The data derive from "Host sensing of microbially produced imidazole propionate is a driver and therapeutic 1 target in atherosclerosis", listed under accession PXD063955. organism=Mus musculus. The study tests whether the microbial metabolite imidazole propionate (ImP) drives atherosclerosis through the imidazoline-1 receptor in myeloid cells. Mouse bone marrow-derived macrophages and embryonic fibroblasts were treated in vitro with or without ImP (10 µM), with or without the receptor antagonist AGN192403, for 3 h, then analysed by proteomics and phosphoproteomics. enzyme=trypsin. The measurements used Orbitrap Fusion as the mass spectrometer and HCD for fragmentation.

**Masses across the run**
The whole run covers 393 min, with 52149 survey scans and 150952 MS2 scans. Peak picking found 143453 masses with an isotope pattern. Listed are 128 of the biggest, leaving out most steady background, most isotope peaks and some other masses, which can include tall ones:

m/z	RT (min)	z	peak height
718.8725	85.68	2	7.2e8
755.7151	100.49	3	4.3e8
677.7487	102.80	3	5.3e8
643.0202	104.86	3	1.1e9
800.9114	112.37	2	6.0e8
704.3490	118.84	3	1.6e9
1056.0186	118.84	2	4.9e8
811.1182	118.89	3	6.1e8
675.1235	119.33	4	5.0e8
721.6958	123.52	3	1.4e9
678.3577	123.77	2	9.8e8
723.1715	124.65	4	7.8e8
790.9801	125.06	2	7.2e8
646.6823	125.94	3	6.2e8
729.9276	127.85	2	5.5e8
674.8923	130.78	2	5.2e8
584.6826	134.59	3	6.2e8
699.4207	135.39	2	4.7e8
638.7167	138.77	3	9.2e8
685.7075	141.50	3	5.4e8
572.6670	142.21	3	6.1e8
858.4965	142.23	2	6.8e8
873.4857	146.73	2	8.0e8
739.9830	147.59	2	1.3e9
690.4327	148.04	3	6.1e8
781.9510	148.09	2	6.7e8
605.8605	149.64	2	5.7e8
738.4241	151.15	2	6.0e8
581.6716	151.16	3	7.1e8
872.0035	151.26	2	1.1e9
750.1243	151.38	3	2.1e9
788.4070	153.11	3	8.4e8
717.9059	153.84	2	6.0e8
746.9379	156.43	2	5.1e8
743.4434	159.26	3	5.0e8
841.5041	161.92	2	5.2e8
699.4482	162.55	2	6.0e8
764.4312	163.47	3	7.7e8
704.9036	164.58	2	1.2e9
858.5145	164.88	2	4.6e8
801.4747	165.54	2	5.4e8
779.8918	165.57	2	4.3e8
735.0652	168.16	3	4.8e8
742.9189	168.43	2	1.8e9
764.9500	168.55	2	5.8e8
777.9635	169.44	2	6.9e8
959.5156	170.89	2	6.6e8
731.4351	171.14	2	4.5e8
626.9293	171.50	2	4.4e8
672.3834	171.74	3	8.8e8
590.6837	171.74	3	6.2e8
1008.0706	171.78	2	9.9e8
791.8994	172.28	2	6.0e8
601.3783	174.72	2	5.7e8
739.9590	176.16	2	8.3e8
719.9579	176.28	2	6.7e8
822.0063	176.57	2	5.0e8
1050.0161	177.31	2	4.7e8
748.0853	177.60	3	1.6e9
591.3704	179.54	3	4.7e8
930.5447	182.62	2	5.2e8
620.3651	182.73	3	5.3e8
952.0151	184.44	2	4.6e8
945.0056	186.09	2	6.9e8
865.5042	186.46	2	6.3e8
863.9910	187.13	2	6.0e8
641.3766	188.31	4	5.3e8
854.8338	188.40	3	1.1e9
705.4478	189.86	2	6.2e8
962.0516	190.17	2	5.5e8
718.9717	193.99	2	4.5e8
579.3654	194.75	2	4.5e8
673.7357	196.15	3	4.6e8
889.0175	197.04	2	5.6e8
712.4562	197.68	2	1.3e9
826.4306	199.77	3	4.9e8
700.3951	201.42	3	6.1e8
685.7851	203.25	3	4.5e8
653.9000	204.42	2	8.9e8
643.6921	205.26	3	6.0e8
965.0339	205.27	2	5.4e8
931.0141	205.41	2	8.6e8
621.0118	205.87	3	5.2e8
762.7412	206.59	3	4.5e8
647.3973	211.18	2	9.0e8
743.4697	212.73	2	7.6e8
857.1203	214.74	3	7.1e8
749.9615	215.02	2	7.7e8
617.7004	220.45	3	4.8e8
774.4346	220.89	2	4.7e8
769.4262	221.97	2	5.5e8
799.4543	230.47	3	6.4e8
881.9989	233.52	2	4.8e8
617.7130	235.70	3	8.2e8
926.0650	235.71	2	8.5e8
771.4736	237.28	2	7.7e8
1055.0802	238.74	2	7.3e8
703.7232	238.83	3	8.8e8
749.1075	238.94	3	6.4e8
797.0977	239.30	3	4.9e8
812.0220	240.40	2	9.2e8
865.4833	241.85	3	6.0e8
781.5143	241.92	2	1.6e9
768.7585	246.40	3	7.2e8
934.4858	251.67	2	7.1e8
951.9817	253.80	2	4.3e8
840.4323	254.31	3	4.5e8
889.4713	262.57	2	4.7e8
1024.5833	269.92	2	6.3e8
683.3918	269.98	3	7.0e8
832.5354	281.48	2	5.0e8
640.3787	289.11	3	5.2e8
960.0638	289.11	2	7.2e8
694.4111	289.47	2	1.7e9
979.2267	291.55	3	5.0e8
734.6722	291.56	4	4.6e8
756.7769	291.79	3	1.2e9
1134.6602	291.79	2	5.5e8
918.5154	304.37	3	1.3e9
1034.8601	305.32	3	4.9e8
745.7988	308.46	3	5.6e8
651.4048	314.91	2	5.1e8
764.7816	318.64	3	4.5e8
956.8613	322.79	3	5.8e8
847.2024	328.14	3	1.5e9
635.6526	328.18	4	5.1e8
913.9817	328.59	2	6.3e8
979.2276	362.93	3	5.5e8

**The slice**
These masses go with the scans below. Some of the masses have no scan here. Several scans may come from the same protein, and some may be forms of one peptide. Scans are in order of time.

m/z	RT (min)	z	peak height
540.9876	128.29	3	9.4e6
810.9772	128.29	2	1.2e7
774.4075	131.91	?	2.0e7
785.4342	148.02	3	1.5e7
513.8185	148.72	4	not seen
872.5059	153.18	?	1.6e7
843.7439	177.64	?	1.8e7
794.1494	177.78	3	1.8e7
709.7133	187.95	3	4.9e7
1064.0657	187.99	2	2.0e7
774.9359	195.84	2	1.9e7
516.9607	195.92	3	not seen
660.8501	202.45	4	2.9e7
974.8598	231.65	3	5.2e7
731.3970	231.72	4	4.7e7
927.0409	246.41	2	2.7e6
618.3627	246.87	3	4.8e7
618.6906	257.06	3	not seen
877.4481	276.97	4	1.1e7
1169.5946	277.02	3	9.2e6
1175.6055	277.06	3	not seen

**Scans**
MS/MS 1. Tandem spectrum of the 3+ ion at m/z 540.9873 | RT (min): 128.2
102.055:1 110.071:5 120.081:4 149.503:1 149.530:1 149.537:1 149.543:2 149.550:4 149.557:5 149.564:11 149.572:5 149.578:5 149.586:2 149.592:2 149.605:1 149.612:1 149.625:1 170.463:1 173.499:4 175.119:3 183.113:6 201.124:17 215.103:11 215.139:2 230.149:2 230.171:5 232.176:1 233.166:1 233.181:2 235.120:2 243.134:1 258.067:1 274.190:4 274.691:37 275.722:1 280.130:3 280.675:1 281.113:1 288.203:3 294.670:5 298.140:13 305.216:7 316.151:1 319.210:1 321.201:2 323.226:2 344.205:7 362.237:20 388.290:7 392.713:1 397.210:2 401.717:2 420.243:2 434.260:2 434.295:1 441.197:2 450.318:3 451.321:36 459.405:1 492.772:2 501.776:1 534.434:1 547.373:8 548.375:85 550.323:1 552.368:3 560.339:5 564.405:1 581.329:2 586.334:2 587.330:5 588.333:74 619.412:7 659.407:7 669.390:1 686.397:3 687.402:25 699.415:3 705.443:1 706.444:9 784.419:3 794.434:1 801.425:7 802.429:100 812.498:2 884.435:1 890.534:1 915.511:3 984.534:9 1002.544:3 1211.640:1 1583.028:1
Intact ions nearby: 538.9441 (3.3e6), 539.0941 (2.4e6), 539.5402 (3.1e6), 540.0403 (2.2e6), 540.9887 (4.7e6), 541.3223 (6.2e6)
Rank 1: (tmtpro)-GPEVDISAPK(tmtpro) 0.99
Source protein: AHNAK nucleoprotein (Ahnak, E9Q616)
Ion assignments: 102.06 [immonium E]; 183.11 [internal IS-H2O]; 201.12 [internal IS]; 215.10 [internal VD]; 274.69 [y2++]; 298.14 [internal DIS-H2O]; 305.22 [intact tag]; 316.15 [internal DIS]; 362.24 [b1]; 434.30 [y1-NH3]; 441.20 [internal PEVD]; 451.32 [y1]; 548.38 [y2]; 560.34 [a3]; 588.33 [b3]; 619.41 [y3]; 659.41 [a4]; 669.39 [b4-H2O]; 687.40 [b4]; 706.44 [y4]; 784.42 [b5-H2O]; 802.43 [b5]; 915.51 [b6]; 984.53 [b7-H2O]; 1002.54 [b7]

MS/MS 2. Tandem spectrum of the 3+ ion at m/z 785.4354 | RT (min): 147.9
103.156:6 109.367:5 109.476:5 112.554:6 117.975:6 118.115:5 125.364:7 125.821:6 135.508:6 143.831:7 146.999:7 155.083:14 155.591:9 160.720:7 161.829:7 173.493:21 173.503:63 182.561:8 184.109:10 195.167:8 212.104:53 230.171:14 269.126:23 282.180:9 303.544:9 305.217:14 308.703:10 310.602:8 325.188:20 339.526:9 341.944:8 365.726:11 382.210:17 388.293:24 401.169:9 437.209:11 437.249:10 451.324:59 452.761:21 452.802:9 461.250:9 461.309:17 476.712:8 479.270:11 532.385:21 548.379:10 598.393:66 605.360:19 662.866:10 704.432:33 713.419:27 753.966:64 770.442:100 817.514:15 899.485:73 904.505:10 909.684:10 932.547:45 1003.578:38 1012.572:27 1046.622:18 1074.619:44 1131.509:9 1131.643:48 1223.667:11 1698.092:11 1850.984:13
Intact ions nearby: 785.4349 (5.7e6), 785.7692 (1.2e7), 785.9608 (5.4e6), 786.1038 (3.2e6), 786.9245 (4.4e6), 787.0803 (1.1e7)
Rank 1: VK(tmtpro)GDLDAAGPNLEGDFK(tmtpro) 0.99
Source protein: AHNAK nucleoprotein (Ahnak, E9Q616)
Ion assignments: 155.08 [internal GP]; 184.11 [internal PN-CO]; 212.10 [internal PN]; 269.13 [internal GPN]; 305.22 [intact tag]; 325.19 [internal PNL]; 382.21 [internal GPNL]; 401.17 [internal GDLD]; 451.32 [y1]; 532.39 [b2]; 598.39 [y2]; 605.36 [internal K(tmtpro)GD]; 662.87 [b11-H2O++]; 704.43 [b4]; 713.42 [y3]; 770.44 [y4]; 817.51 [b5]; 899.49 [y5]; 932.55 [b6]; 1003.58 [b7]; 1012.57 [y6]; 1046.62 [a8]; 1074.62 [b8]; 1131.64 [b9]; 1223.67 [y8]

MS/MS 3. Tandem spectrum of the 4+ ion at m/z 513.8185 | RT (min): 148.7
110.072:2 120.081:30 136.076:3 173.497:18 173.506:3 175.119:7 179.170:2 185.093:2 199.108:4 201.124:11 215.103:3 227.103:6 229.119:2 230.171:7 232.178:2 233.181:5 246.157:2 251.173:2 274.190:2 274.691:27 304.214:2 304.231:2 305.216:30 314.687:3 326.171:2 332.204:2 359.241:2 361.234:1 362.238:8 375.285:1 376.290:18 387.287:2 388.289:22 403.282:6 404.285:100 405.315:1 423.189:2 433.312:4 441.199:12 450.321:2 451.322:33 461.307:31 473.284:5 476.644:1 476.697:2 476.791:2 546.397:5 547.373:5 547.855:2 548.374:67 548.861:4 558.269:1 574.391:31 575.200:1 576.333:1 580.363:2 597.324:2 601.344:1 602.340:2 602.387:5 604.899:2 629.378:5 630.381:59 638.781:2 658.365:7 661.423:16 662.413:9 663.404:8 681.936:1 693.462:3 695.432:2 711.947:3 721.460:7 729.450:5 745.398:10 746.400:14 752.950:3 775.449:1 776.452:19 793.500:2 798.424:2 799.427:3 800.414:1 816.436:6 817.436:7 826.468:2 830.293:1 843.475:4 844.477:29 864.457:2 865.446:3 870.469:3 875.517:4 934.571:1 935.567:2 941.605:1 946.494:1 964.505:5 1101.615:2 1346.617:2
Rank 1: (tmtpro)-VPEVDIK(tmtpro)DPK(tmtpro) 0.99
Source protein: AHNAK nucleoprotein (Ahnak, E9Q616)
Ion assignments: 199.11 [internal PE-CO]; 201.12 [internal EV-CO]; 215.10 [internal VD]; 227.10 [internal PE]; 229.12 [internal EV]; 274.69 [y2++]; 305.22 [intact tag]; 326.17 [internal PEV]; 332.20 [y3++]; 376.29 [a1]; 404.29 [b1]; 433.31 [y1-H2O]; 441.20 [internal PEVD]; 451.32 [y1]; 546.40 [internal IK(tmtpro)]; 548.37 [y2]; 602.39 [a3]; 604.90 [y5++]; 630.38 [b3]; 661.42 [internal DIK(tmtpro)]; 662.41 [y6++]; 663.40 [y3]; 695.43 [b7++]; 711.95 [y7++]; 729.45 [b4]; 752.95 [b8++]; 776.45 [internal DIK(tmtpro)D]; 826.47 [b5-H2O]; 844.48 [b5]

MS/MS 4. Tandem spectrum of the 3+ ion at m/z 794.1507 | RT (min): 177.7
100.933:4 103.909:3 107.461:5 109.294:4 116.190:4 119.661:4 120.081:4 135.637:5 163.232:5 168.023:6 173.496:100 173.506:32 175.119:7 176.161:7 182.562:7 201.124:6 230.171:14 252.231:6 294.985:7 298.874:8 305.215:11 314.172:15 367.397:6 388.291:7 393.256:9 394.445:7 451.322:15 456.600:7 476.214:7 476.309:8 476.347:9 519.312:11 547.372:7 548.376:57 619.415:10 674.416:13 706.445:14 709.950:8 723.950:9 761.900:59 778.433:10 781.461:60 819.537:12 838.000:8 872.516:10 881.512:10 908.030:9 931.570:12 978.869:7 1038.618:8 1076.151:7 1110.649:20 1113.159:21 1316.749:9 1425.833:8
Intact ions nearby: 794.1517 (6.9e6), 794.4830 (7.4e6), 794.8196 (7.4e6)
Against scan 1, this peptide measures about 759.49 Da heavier. Shared peaks include that scan's y1, y2, y3 and y4.
Rank 1: (tmtpro)-VDLK(tmtpro)GPEVDISAPK(tmtpro) 0.99
Source protein: AHNAK nucleoprotein (Ahnak, E9Q616)
Ion assignments: 305.22 [intact tag]; 451.32 [y1]; 519.31 [b2]; 548.38 [y2]; 619.42 [y3]; 674.42 [b7++]; 706.45 [y4]; 723.95 [b8++]; 781.46 [b9++]; 819.54 [y5]; 838.00 [b10++]; 872.52 [b11-H2O++]; 881.51 [b11++]; 908.03 [b12-H2O++]; 931.57 [y12++]; 1316.75 [y10]

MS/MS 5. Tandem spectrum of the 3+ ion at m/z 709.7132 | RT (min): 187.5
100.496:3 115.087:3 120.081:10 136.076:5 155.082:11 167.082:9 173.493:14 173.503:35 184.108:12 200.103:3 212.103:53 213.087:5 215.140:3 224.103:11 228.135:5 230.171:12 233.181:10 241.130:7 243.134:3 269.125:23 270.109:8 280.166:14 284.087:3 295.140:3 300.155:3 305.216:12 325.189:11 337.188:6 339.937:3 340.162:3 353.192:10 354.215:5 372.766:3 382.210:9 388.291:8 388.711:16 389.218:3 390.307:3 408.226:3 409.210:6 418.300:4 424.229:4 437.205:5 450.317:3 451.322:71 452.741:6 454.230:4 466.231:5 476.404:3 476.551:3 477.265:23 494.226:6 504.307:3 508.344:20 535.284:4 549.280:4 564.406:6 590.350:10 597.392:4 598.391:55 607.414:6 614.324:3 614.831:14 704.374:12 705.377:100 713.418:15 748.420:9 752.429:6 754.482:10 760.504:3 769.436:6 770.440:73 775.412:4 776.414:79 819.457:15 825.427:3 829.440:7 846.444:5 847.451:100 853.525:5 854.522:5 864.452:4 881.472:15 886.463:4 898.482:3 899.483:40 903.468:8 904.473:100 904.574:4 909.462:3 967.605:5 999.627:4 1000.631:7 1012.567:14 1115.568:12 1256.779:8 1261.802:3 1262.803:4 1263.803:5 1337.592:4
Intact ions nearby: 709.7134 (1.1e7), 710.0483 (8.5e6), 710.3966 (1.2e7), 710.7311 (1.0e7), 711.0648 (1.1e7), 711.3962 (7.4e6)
Against scan 2, this peptide measures about 227.17 Da lighter. The peaks in common include that scan's y1, y2, y3, y4, y5 and y6. Moved by the same mass: that scan's b4 to 477.27 (b2 here), b5 to 590.35 (b3 here), b6 to 705.38 (b4 here), b7 to 776.41 (b5 here), b8 to 847.45 (b6 here).
Rank 1: (tmtpro)-GDLDAAGPNLEGDFK(tmtpro) 0.99
Source protein: AHNAK nucleoprotein (Ahnak, E9Q616)
Ion assignments: 120.08 [immonium F]; 155.08 [internal GP]; 184.11 [internal PN-CO]; 200.10 [internal AAG]; 212.10 [internal PN]; 215.14 [internal LE-CO]; 228.14 [internal NL]; 243.13 [internal LE]; 269.13 [internal GPN]; 300.16 [internal LDA]; 305.22 [intact tag]; 325.19 [internal PNL]; 340.16 [internal AGPN]; 382.21 [internal GPNL]; 451.32 [y1]; 454.23 [internal PNLE]; 477.27 [b2]; 590.35 [b3]; 598.39 [y2]; 705.38 [b4]; 713.42 [y3]; 748.42 [a5]; 752.43 [y4-H2O]; 770.44 [y4]; 776.41 [b5]; 819.46 [a6]; 829.44 [b6-H2O]; 847.45 [b6]; 881.47 [y5-H2O]; 886.46 [b7-H2O]; 899.48 [y5]; 904.47 [b7]; 1012.57 [y6]; 1115.57 [b9]

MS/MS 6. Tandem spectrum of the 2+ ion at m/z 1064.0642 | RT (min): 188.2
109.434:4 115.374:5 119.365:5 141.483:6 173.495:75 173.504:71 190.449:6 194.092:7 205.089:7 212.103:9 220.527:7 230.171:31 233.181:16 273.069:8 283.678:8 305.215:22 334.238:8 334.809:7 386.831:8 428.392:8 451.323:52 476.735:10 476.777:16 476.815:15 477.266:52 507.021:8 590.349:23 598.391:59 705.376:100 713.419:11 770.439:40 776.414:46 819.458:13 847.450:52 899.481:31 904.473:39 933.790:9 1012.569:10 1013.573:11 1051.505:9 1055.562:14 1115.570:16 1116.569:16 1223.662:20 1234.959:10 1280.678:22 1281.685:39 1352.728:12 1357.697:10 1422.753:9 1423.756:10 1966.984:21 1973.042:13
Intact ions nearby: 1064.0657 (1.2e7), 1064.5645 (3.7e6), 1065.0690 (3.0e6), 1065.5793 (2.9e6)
The same neutral mass as scan 5, at another charge. Recurring here: scan 5's b7, b9, y1, y2, y3, y4, y5 and y6.
Rank 1: (tmtpro)-GDLDAAGPNLEGDFK(tmtpro) 0.99
Source protein: AHNAK nucleoprotein (Ahnak, E9Q616)
Ion assignments: 212.10 [internal PN]; 305.22 [intact tag]; 451.32 [y1]; 477.27 [b2]; 590.35 [b3]; 598.39 [y2]; 705.38 [b4]; 713.42 [y3]; 770.44 [y4]; 776.41 [b5]; 819.46 [a6]; 847.45 [b6]; 899.48 [y5]; 904.47 [b7]; 1012.57 [y6]; 1013.57 [y6 M+1]; 1055.56 [prec-NH3++]; 1115.57 [b9]; 1116.57 [b9 M+1]; 1223.66 [y8]; 1280.68 [y9]; 1357.70 [b11]; 1422.75 [y11]; 1423.76 [y11 M+1]

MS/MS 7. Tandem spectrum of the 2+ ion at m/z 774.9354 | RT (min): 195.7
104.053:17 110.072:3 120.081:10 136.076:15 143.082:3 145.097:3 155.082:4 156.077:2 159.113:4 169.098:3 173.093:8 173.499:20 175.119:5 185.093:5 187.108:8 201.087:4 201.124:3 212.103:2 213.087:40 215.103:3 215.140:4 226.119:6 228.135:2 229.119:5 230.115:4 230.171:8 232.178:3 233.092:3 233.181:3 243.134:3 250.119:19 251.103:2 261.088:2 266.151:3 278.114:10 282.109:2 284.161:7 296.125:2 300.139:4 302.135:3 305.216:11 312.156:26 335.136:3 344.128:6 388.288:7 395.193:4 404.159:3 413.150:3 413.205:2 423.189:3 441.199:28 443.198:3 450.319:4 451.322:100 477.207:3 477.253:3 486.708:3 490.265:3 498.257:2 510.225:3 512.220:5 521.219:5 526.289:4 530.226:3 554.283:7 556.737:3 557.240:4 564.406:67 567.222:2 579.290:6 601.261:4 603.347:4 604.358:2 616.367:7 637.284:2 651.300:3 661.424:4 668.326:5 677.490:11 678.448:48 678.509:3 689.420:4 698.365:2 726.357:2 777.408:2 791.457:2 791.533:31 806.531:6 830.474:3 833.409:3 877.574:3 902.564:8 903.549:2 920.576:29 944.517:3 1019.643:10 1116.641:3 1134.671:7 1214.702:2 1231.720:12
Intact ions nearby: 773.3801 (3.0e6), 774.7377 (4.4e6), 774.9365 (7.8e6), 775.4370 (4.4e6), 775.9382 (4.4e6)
Rank 1: VSMPDVELNLK(tmtpro) 0.99
Source protein: AHNAK nucleoprotein (Ahnak, E9Q616)
Ion assignments: 104.05 [immonium M]; 159.11 [a2]; 169.10 [b2-H2O]; 185.09 [internal PD-CO]; 187.11 [b2]; 201.12 [internal VE-CO]; 213.09 [internal PD]; 215.10 [internal DV]; 215.14 [internal EL-CO]; 228.14 [internal LN]; 229.12 [internal VE]; 243.13 [internal EL]; 300.14 [b3-H2O]; 305.22 [intact tag]; 312.16 [internal PDV]; 344.13 [internal MPD]; 441.20 [internal PDVE]; 443.20 [internal MPDV]; 451.32 [y1]; 512.22 [b5-H2O]; 530.23 [b5]; 554.28 [internal PDVEL]; 564.41 [y2]; 616.37 [y8++]; 661.42 [y3-NH3]; 668.33 [internal PDVELN]; 678.45 [y3]; 791.53 [y4]; 902.56 [y5-H2O]; 903.55 [y5-NH3]; 920.58 [y5]; 1019.64 [y6]; 1134.67 [y7]; 1214.70 [y8-NH3]; 1231.72 [y8]

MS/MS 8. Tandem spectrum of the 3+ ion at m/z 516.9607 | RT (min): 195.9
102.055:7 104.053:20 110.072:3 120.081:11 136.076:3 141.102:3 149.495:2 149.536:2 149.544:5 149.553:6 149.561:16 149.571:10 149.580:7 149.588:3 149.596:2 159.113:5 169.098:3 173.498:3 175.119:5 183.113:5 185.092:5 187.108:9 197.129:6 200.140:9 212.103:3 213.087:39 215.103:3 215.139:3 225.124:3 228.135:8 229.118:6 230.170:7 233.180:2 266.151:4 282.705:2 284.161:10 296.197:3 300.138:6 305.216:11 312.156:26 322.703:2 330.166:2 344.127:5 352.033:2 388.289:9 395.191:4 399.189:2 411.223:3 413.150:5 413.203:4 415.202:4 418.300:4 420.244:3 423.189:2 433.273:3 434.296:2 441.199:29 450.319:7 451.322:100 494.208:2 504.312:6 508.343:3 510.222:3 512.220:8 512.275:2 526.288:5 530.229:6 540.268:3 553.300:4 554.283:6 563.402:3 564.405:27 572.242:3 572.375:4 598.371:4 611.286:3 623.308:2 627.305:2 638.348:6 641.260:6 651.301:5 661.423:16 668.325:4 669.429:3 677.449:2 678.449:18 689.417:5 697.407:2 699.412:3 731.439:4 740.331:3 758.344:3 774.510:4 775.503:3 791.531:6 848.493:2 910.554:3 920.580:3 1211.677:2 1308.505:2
Same neutral mass as scan 7, in a different charge state and at about the same time. The peaks in common include that scan's b2, b5, y1, y2, y3, y4 and y5.
Rank 1: VSMPDVELNLK(tmtpro) 0.99
Source protein: AHNAK nucleoprotein (Ahnak, E9Q616)
Ion assignments: 102.06 [immonium E]; 104.05 [immonium M]; 159.11 [a2]; 169.10 [b2-H2O]; 187.11 [b2]; 282.71 [y2++]; 300.14 [b3-H2O]; 305.22 [intact tag]; 312.16 [internal PDV]; 344.13 [internal MPD]; 415.20 [b4]; 434.30 [y1-NH3]; 441.20 [internal PDVE]; 451.32 [y1]; 512.22 [b5-H2O]; 530.23 [b5]; 554.28 [internal PDVEL]; 564.41 [y2]; 611.29 [b6-H2O]; 661.42 [y3-NH3]; 668.33 [internal PDVELN]; 678.45 [y3]; 740.33 [b7-H2O]; 758.34 [b7]; 774.51 [y4-NH3]; 791.53 [y4]; 920.58 [y5]

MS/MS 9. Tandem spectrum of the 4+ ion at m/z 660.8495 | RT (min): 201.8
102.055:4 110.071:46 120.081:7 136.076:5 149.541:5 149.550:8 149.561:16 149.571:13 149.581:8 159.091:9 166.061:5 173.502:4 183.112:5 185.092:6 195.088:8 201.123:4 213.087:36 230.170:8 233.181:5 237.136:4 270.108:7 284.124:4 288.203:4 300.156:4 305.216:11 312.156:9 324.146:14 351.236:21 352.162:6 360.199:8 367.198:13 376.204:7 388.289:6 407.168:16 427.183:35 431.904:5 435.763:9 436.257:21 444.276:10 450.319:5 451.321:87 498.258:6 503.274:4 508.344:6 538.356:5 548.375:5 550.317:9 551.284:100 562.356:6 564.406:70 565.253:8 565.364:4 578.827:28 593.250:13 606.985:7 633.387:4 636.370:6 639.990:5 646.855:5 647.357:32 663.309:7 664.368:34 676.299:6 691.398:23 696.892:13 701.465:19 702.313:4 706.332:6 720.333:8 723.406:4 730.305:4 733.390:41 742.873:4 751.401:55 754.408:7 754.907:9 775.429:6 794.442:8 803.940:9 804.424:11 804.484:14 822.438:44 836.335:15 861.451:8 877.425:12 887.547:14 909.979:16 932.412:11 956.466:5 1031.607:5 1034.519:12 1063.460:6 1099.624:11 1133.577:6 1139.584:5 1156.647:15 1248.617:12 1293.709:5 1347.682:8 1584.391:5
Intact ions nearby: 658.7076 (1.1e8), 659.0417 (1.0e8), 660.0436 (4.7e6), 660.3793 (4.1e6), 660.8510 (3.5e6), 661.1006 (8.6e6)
Rank 1: (tmtpro)-MDISAPDVDVHGPDWHLK(tmtpro) 0.99
Source protein: AHNAK nucleoprotein (Ahnak, E9Q616)
Ion assignments: 110.07 [immonium H]; 159.09 [immonium W]; 183.11 [internal IS-H2O]; 185.09 [internal PD-CO]; 195.09 [internal HG]; 201.12 [internal IS]; 213.09 [internal PD]; 237.14 [internal VH]; 270.11 [internal GPD]; 284.12 [internal APD]; 305.22 [intact tag]; 312.16 [internal PDV]; 324.15 [internal WH]; 351.24 [y3++]; 352.16 [internal DVH]; 407.17 [internal HGPD]; 427.18 [internal PDVD]; 431.90 [y8+++]; 435.76 [y4-NH3++]; 436.26 [b1]; 444.28 [y4++]; 451.32 [y1]; 503.27 [y10+++]; 550.32 [y6++]; 551.28 [b2]; 564.41 [y2]; 578.83 [y7++]; 606.99 [y13+++]; 636.37 [a3]; 647.36 [y8++]; 663.31 [internal PDVDVH]; 664.37 [b3]; 696.89 [y9++]; 701.47 [y3]; 723.41 [a4]; 733.39 [b4-H2O]; 742.87 [b11++]; 751.40 [b4]; 754.41 [y10++]; 754.91 [y10++ M+1]; 794.44 [a5]; 803.94 [y11++]; 804.42 [b5-H2O]; 822.44 [b5]; 861.45 [y12++]; 877.43 [b14++]; 887.55 [y4]; 909.98 [y13++]; 1034.52 [b7]; 1099.62 [y6]; 1133.58 [b8]; 1156.65 [y7]; 1248.62 [b9]; 1293.71 [y8]; 1347.68 [b10]

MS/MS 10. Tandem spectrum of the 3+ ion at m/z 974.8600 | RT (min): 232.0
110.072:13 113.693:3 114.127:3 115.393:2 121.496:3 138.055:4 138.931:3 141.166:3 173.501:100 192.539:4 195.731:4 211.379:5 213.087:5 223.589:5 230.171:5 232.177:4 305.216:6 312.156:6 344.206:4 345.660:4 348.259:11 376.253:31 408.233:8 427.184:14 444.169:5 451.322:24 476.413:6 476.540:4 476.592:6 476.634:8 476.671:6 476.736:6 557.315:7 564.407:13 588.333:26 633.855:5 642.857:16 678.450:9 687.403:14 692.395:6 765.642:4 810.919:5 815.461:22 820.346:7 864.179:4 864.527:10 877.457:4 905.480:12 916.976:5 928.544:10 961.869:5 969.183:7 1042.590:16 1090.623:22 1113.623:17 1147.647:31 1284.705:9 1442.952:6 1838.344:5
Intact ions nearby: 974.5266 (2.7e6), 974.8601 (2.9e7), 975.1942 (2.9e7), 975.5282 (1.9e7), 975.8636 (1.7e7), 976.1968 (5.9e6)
Rank 1: (tmtpro)-APDVQLNAPDVDVHGPEWNLK(tmtpro) 0.99
Source protein: AHNAK nucleoprotein (Ahnak, E9Q616)
Ion assignments: 110.07 [immonium H]; 213.09 [internal PD]; 305.22 [intact tag]; 312.16 [internal PDV]; 348.26 [a1]; 376.25 [b1]; 427.18 [internal PDVD]; 451.32 [y1]; 564.41 [y2]; 588.33 [b3]; 633.86 [y8-H2O++]; 642.86 [y8++]; 678.45 [y3]; 687.40 [b4]; 692.40 [y9++]; 815.46 [b5]; 864.53 [y4]; 905.48 [y13++]; 916.98 [b15++]; 928.54 [b6]; 969.18 [prec-NH3+++]; 1042.59 [b7]; 1090.62 [y6]; 1113.62 [b8]; 1147.65 [y7]; 1284.71 [y8]

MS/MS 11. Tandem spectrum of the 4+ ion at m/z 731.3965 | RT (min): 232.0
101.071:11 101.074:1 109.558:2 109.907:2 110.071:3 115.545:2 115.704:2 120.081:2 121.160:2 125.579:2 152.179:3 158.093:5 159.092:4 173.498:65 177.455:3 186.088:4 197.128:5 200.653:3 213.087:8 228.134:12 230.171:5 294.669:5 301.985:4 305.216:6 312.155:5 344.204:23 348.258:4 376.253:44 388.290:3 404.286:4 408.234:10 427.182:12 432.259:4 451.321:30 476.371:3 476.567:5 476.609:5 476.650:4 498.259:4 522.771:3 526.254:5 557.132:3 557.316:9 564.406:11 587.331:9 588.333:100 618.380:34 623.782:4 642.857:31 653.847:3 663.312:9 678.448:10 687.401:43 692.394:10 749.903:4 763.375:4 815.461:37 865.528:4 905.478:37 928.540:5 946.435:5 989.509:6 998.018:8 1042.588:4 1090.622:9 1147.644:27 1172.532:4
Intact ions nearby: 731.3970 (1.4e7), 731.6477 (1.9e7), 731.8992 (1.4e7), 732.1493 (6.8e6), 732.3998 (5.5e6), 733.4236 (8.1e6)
The same neutral mass as scan 10, at another charge and at about the same time. Shared peaks include scan 10's y1, y2, y3, y6, y7, y8++, y9++ and y13++.
Rank 1: (tmtpro)-APDVQLNAPDVDVHGPEWNLK(tmtpro) 0.99
Source protein: AHNAK nucleoprotein (Ahnak, E9Q616)
Ion assignments: 101.07 [immonium Q]; 110.07 [immonium H]; 158.09 [internal NA-CO]; 159.09 [immonium W]; 186.09 [internal NA]; 213.09 [internal PD]; 228.13 [internal VQ]; 305.22 [intact tag]; 312.16 [internal PDV]; 348.26 [a1]; 376.25 [b1]; 427.18 [internal PDVD]; 451.32 [y1]; 526.25 [internal PDVDV]; 564.41 [y2]; 588.33 [b3]; 642.86 [y8++]; 663.31 [internal PDVDVH]; 678.45 [y3]; 687.40 [b4]; 692.39 [y9++]; 749.90 [y10++]; 815.46 [b5]; 905.48 [y13++]; 928.54 [b6]; 989.51 [y15-NH3++]; 998.02 [y15++]; 1042.59 [b7]; 1090.62 [y6]; 1147.64 [y7]

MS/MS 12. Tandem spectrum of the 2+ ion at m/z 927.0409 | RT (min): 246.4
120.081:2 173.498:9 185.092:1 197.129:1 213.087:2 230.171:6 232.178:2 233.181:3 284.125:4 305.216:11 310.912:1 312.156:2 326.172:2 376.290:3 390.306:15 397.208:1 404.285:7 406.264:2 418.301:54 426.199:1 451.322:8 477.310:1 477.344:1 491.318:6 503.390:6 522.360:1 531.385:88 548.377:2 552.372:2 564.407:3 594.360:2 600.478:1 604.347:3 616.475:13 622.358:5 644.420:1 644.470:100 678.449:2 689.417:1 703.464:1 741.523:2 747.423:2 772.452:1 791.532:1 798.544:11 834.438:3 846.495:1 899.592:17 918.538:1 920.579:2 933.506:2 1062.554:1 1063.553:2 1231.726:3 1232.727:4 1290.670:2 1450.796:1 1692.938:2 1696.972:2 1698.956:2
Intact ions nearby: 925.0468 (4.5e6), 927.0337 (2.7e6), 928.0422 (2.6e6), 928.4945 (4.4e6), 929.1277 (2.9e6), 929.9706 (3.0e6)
Against scan 8, this peptide measures about 304.21 Da heavier. Recurring here: scan 8's y1, y2, y3, y4 and y5. Shifted by that mass: scan 8's b2 to 491.32, b5 to 834.44, b7 to 1062.55.
Rank 1: (tmtpro)-VSMPDVELNLK(tmtpro) 0.90
Source protein: AHNAK nucleoprotein (Ahnak, E9Q616)
Ion assignments: 305.22 [intact tag]; 376.29 [a1]; 404.29 [b1]; 451.32 [y1]; 491.32 [b2]; 564.41 [y2]; 594.36 [a3]; 604.35 [b3-H2O]; 622.36 [b3]; 678.45 [y3]; 791.53 [y4]; 834.44 [b5]; 918.54 [prec-NH3++]; 920.58 [y5]; 933.51 [b6]; 1062.55 [b7]; 1231.73 [y8]

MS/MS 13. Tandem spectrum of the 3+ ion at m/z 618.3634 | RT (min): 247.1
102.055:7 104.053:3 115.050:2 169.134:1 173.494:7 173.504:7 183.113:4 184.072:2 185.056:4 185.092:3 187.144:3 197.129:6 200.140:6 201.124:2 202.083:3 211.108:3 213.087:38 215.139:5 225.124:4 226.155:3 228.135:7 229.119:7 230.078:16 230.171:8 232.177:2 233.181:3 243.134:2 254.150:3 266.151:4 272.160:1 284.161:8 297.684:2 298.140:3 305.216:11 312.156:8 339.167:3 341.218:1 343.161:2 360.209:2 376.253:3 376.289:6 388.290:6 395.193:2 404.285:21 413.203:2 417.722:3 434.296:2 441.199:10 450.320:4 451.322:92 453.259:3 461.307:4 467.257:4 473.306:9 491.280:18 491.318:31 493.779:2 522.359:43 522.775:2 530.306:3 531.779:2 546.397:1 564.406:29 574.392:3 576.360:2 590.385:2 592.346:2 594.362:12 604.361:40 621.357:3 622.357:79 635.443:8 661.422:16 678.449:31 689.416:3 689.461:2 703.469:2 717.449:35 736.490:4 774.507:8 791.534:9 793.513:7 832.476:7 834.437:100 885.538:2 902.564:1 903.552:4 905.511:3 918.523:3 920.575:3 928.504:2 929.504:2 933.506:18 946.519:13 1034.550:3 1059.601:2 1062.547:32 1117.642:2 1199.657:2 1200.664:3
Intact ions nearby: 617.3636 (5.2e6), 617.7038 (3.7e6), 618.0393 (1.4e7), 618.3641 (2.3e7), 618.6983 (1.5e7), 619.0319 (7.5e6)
Same neutral mass as scan 12, in a different charge state. The peaks in common include that scan's b5, b6, b7, y1, y2, y3, y4 and y5.
Rank 1: (tmtpro)-VSMPDVELNLK(tmtpro) 0.99
Source protein: AHNAK nucleoprotein (Ahnak, E9Q616)
Ion assignments: 102.06 [immonium E]; 104.05 [immonium M]; 185.09 [internal PD-CO]; 200.14 [internal LN-CO]; 201.12 [internal VE-CO]; 211.11 [internal VE-H2O]; 213.09 [internal PD]; 215.14 [internal EL-CO]; 225.12 [internal EL-H2O]; 228.14 [internal LN]; 229.12 [internal VE]; 243.13 [internal EL]; 305.22 [intact tag]; 312.16 [internal PDV]; 341.22 [internal LNL]; 376.29 [a1]; 404.29 [b1]; 434.30 [y1-NH3]; 441.20 [internal PDVE]; 451.32 [y1]; 473.31 [b2-H2O]; 491.32 [b2]; 546.40 [y2-H2O]; 564.41 [y2]; 594.36 [a3]; 622.36 [b3]; 661.42 [y3-NH3]; 678.45 [y3]; 774.51 [y4-NH3]; 791.53 [y4]; 834.44 [b5]; 902.56 [y5-H2O]; 903.55 [y5-NH3]; 905.51 [a6]; 920.58 [y5]; 933.51 [b6]; 1034.55 [a7]; 1062.55 [b7]; 1117.64 [y7-NH3]

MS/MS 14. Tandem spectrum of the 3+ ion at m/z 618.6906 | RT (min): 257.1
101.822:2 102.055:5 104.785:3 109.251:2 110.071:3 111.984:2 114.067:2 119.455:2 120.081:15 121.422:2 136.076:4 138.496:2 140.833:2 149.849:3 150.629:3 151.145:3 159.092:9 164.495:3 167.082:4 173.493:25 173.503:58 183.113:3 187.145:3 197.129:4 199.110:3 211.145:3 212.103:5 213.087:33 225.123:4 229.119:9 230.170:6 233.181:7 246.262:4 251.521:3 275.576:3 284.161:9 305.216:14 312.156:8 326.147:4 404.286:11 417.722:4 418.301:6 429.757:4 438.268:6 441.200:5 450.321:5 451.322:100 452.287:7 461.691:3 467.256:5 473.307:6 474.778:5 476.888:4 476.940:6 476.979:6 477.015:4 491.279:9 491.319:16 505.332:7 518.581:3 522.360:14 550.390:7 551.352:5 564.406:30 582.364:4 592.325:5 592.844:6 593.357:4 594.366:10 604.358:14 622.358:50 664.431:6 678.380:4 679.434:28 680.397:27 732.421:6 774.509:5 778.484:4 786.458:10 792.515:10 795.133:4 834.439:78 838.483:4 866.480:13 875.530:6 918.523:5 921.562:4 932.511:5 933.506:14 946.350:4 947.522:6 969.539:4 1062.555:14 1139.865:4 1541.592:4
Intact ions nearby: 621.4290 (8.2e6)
Against scan 13, the neutral mass is about 0.98 Da heavier. Recurring here: that scan's b1, b2, b3, b5, b6, b7, y1 and y2. Moved by the same mass: that scan's y3 to 679.43, y4 to 792.52, y5 to 921.56.
Rank 1: (tmtpro)-VSMPDVELN(deam)LK(tmtpro) 0.99
Source protein: AHNAK nucleoprotein (Ahnak, E9Q616)
Ion assignments: 102.06 [immonium E]; 213.09 [internal PD]; 229.12 [internal VE]; 305.22 [intact tag]; 312.16 [internal PDV]; 404.29 [b1]; 441.20 [internal PDVE]; 451.32 [y1]; 473.31 [b2-H2O]; 491.32 [b2]; 564.41 [y2]; 594.37 [a3]; 622.36 [b3]; 679.43 [y3]; 774.51 [y4-H2O]; 792.52 [y4]; 834.44 [b5]; 921.56 [y5]; 933.51 [b6]; 1062.56 [b7]

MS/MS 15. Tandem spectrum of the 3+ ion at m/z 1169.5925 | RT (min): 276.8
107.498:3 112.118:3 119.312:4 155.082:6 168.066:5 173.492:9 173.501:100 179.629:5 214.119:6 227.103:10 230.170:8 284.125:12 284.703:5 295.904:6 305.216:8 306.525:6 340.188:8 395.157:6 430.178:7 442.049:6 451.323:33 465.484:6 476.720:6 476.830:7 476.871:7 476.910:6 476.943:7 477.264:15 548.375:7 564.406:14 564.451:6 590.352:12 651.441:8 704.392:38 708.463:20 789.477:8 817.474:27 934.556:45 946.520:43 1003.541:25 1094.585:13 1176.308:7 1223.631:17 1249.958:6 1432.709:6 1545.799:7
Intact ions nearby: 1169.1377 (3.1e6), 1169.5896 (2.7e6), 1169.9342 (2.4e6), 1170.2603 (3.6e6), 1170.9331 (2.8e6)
Rank 1: (tmtpro)-GDINIEGPSMNIEGPELNVEC(cam)PEGSLK(tmtpro) 0.99
Source protein: AHNAK nucleoprotein (Ahnak, E9Q616)
Ion assignments: 155.08 [internal GP]; 214.12 [internal NV]; 227.10 [internal PE]; 284.13 [internal EGP]; 305.22 [intact tag]; 340.19 [internal PEL]; 430.18 [internal PSMN]; 451.32 [y1]; 477.26 [b2]; 564.41 [y2]; 590.35 [b3]; 651.44 [y3]; 704.39 [b4]; 708.46 [y4]; 789.48 [a5]; 817.47 [b5]; 934.56 [y6]; 946.52 [b6]; 1003.54 [b7]; 1094.59 [y7]; 1223.63 [y8]; 1432.71 [b11]; 1545.80 [b12]

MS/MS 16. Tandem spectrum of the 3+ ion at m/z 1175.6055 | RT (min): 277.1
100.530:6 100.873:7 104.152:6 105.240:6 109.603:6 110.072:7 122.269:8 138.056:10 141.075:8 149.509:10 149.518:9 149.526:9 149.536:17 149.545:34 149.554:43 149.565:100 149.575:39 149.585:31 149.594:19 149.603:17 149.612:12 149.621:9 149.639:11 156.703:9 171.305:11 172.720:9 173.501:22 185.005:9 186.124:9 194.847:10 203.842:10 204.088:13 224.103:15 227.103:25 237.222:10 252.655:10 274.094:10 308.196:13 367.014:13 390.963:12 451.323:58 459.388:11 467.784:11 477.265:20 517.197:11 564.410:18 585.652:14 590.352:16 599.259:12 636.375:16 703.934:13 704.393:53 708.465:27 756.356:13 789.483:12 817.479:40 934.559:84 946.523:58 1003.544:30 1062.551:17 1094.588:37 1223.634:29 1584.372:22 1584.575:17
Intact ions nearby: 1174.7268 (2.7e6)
Rank 1: (tmtpro)-GDINIEGPSM(ox)NIEGPELNVEC(cam)PEGSLK(tmtpro) as its M+2 isotope 0.75; alternatively (tmtpro)-GDINIEGPSM(ox)N(deam)IEGPELNVEC(cam)PEGSLK(tmtpro) as its M+1 isotope 0.05
The extra dalton could be deamidation or an isotope peak.
Source protein: AHNAK nucleoprotein (Ahnak, E9Q616), if the peptide is right
Ion assignments under the best match: 451.32 [y1]; 467.78 [y6++]; 477.27 [b2]; 564.41 [y2]; 590.35 [b3]; 704.39 [b4]; 708.47 [y4]; 789.48 [a5]; 817.48 [b5]; 934.56 [y6]; 946.52 [b6]; 1003.54 [b7]; 1094.59 [y7]; 1223.63 [y8]

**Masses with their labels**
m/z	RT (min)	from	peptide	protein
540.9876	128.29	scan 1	(tmtpro)-GPEVDISAPK(tmtpro)	Ahnak
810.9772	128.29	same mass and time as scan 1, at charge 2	(tmtpro)-GPEVDISAPK(tmtpro)	Ahnak
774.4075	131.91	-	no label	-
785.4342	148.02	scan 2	VK(tmtpro)GDLDAAGPNLEGDFK(tmtpro)	Ahnak
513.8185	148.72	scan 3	(tmtpro)-VPEVDIK(tmtpro)DPK(tmtpro)	Ahnak
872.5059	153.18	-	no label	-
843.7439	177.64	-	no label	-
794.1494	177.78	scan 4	(tmtpro)-VDLK(tmtpro)GPEVDISAPK(tmtpro)	Ahnak
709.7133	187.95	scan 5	(tmtpro)-GDLDAAGPNLEGDFK(tmtpro)	Ahnak
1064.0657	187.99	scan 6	(tmtpro)-GDLDAAGPNLEGDFK(tmtpro)	Ahnak
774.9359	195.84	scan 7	VSMPDVELNLK(tmtpro)	Ahnak
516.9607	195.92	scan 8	VSMPDVELNLK(tmtpro)	Ahnak
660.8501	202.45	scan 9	(tmtpro)-MDISAPDVDVHGPDWHLK(tmtpro)	Ahnak
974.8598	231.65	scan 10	(tmtpro)-APDVQLNAPDVDVHGPEWNLK(tmtpro)	Ahnak
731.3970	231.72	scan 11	(tmtpro)-APDVQLNAPDVDVHGPEWNLK(tmtpro)	Ahnak
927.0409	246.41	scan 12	(tmtpro)-VSMPDVELNLK(tmtpro)	Ahnak
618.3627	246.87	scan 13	(tmtpro)-VSMPDVELNLK(tmtpro)	Ahnak
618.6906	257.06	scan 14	(tmtpro)-VSMPDVELN(deam)LK(tmtpro)	Ahnak
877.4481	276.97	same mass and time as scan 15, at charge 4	(tmtpro)-GDINIEGPSMNIEGPELNVEC(cam)PEGSLK(tmtpro)	Ahnak
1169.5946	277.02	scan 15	(tmtpro)-GDINIEGPSMNIEGPELNVEC(cam)PEGSLK(tmtpro)	Ahnak
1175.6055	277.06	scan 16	(tmtpro)-GDINIEGPSM(ox)NIEGPELNVEC(cam)PEGSLK(tmtpro) as its M+2 isotope (uncertain)	Ahnak, if the peptide is right

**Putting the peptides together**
- Scans 1, 2, 3, 4, 5, 6, 7, 8, 9, 10, 11, 12, 13, 14 and 15: 9 peptides of AHNAK nucleoprotein (Ahnak, E9Q616). These scans cover residues 3055-3068, 3143-3153, 3157-3173, 3181-3201, 3229-3255, 3558-3567 and 3948-3965 of its 5656 residues. Scan 16 may belong here too.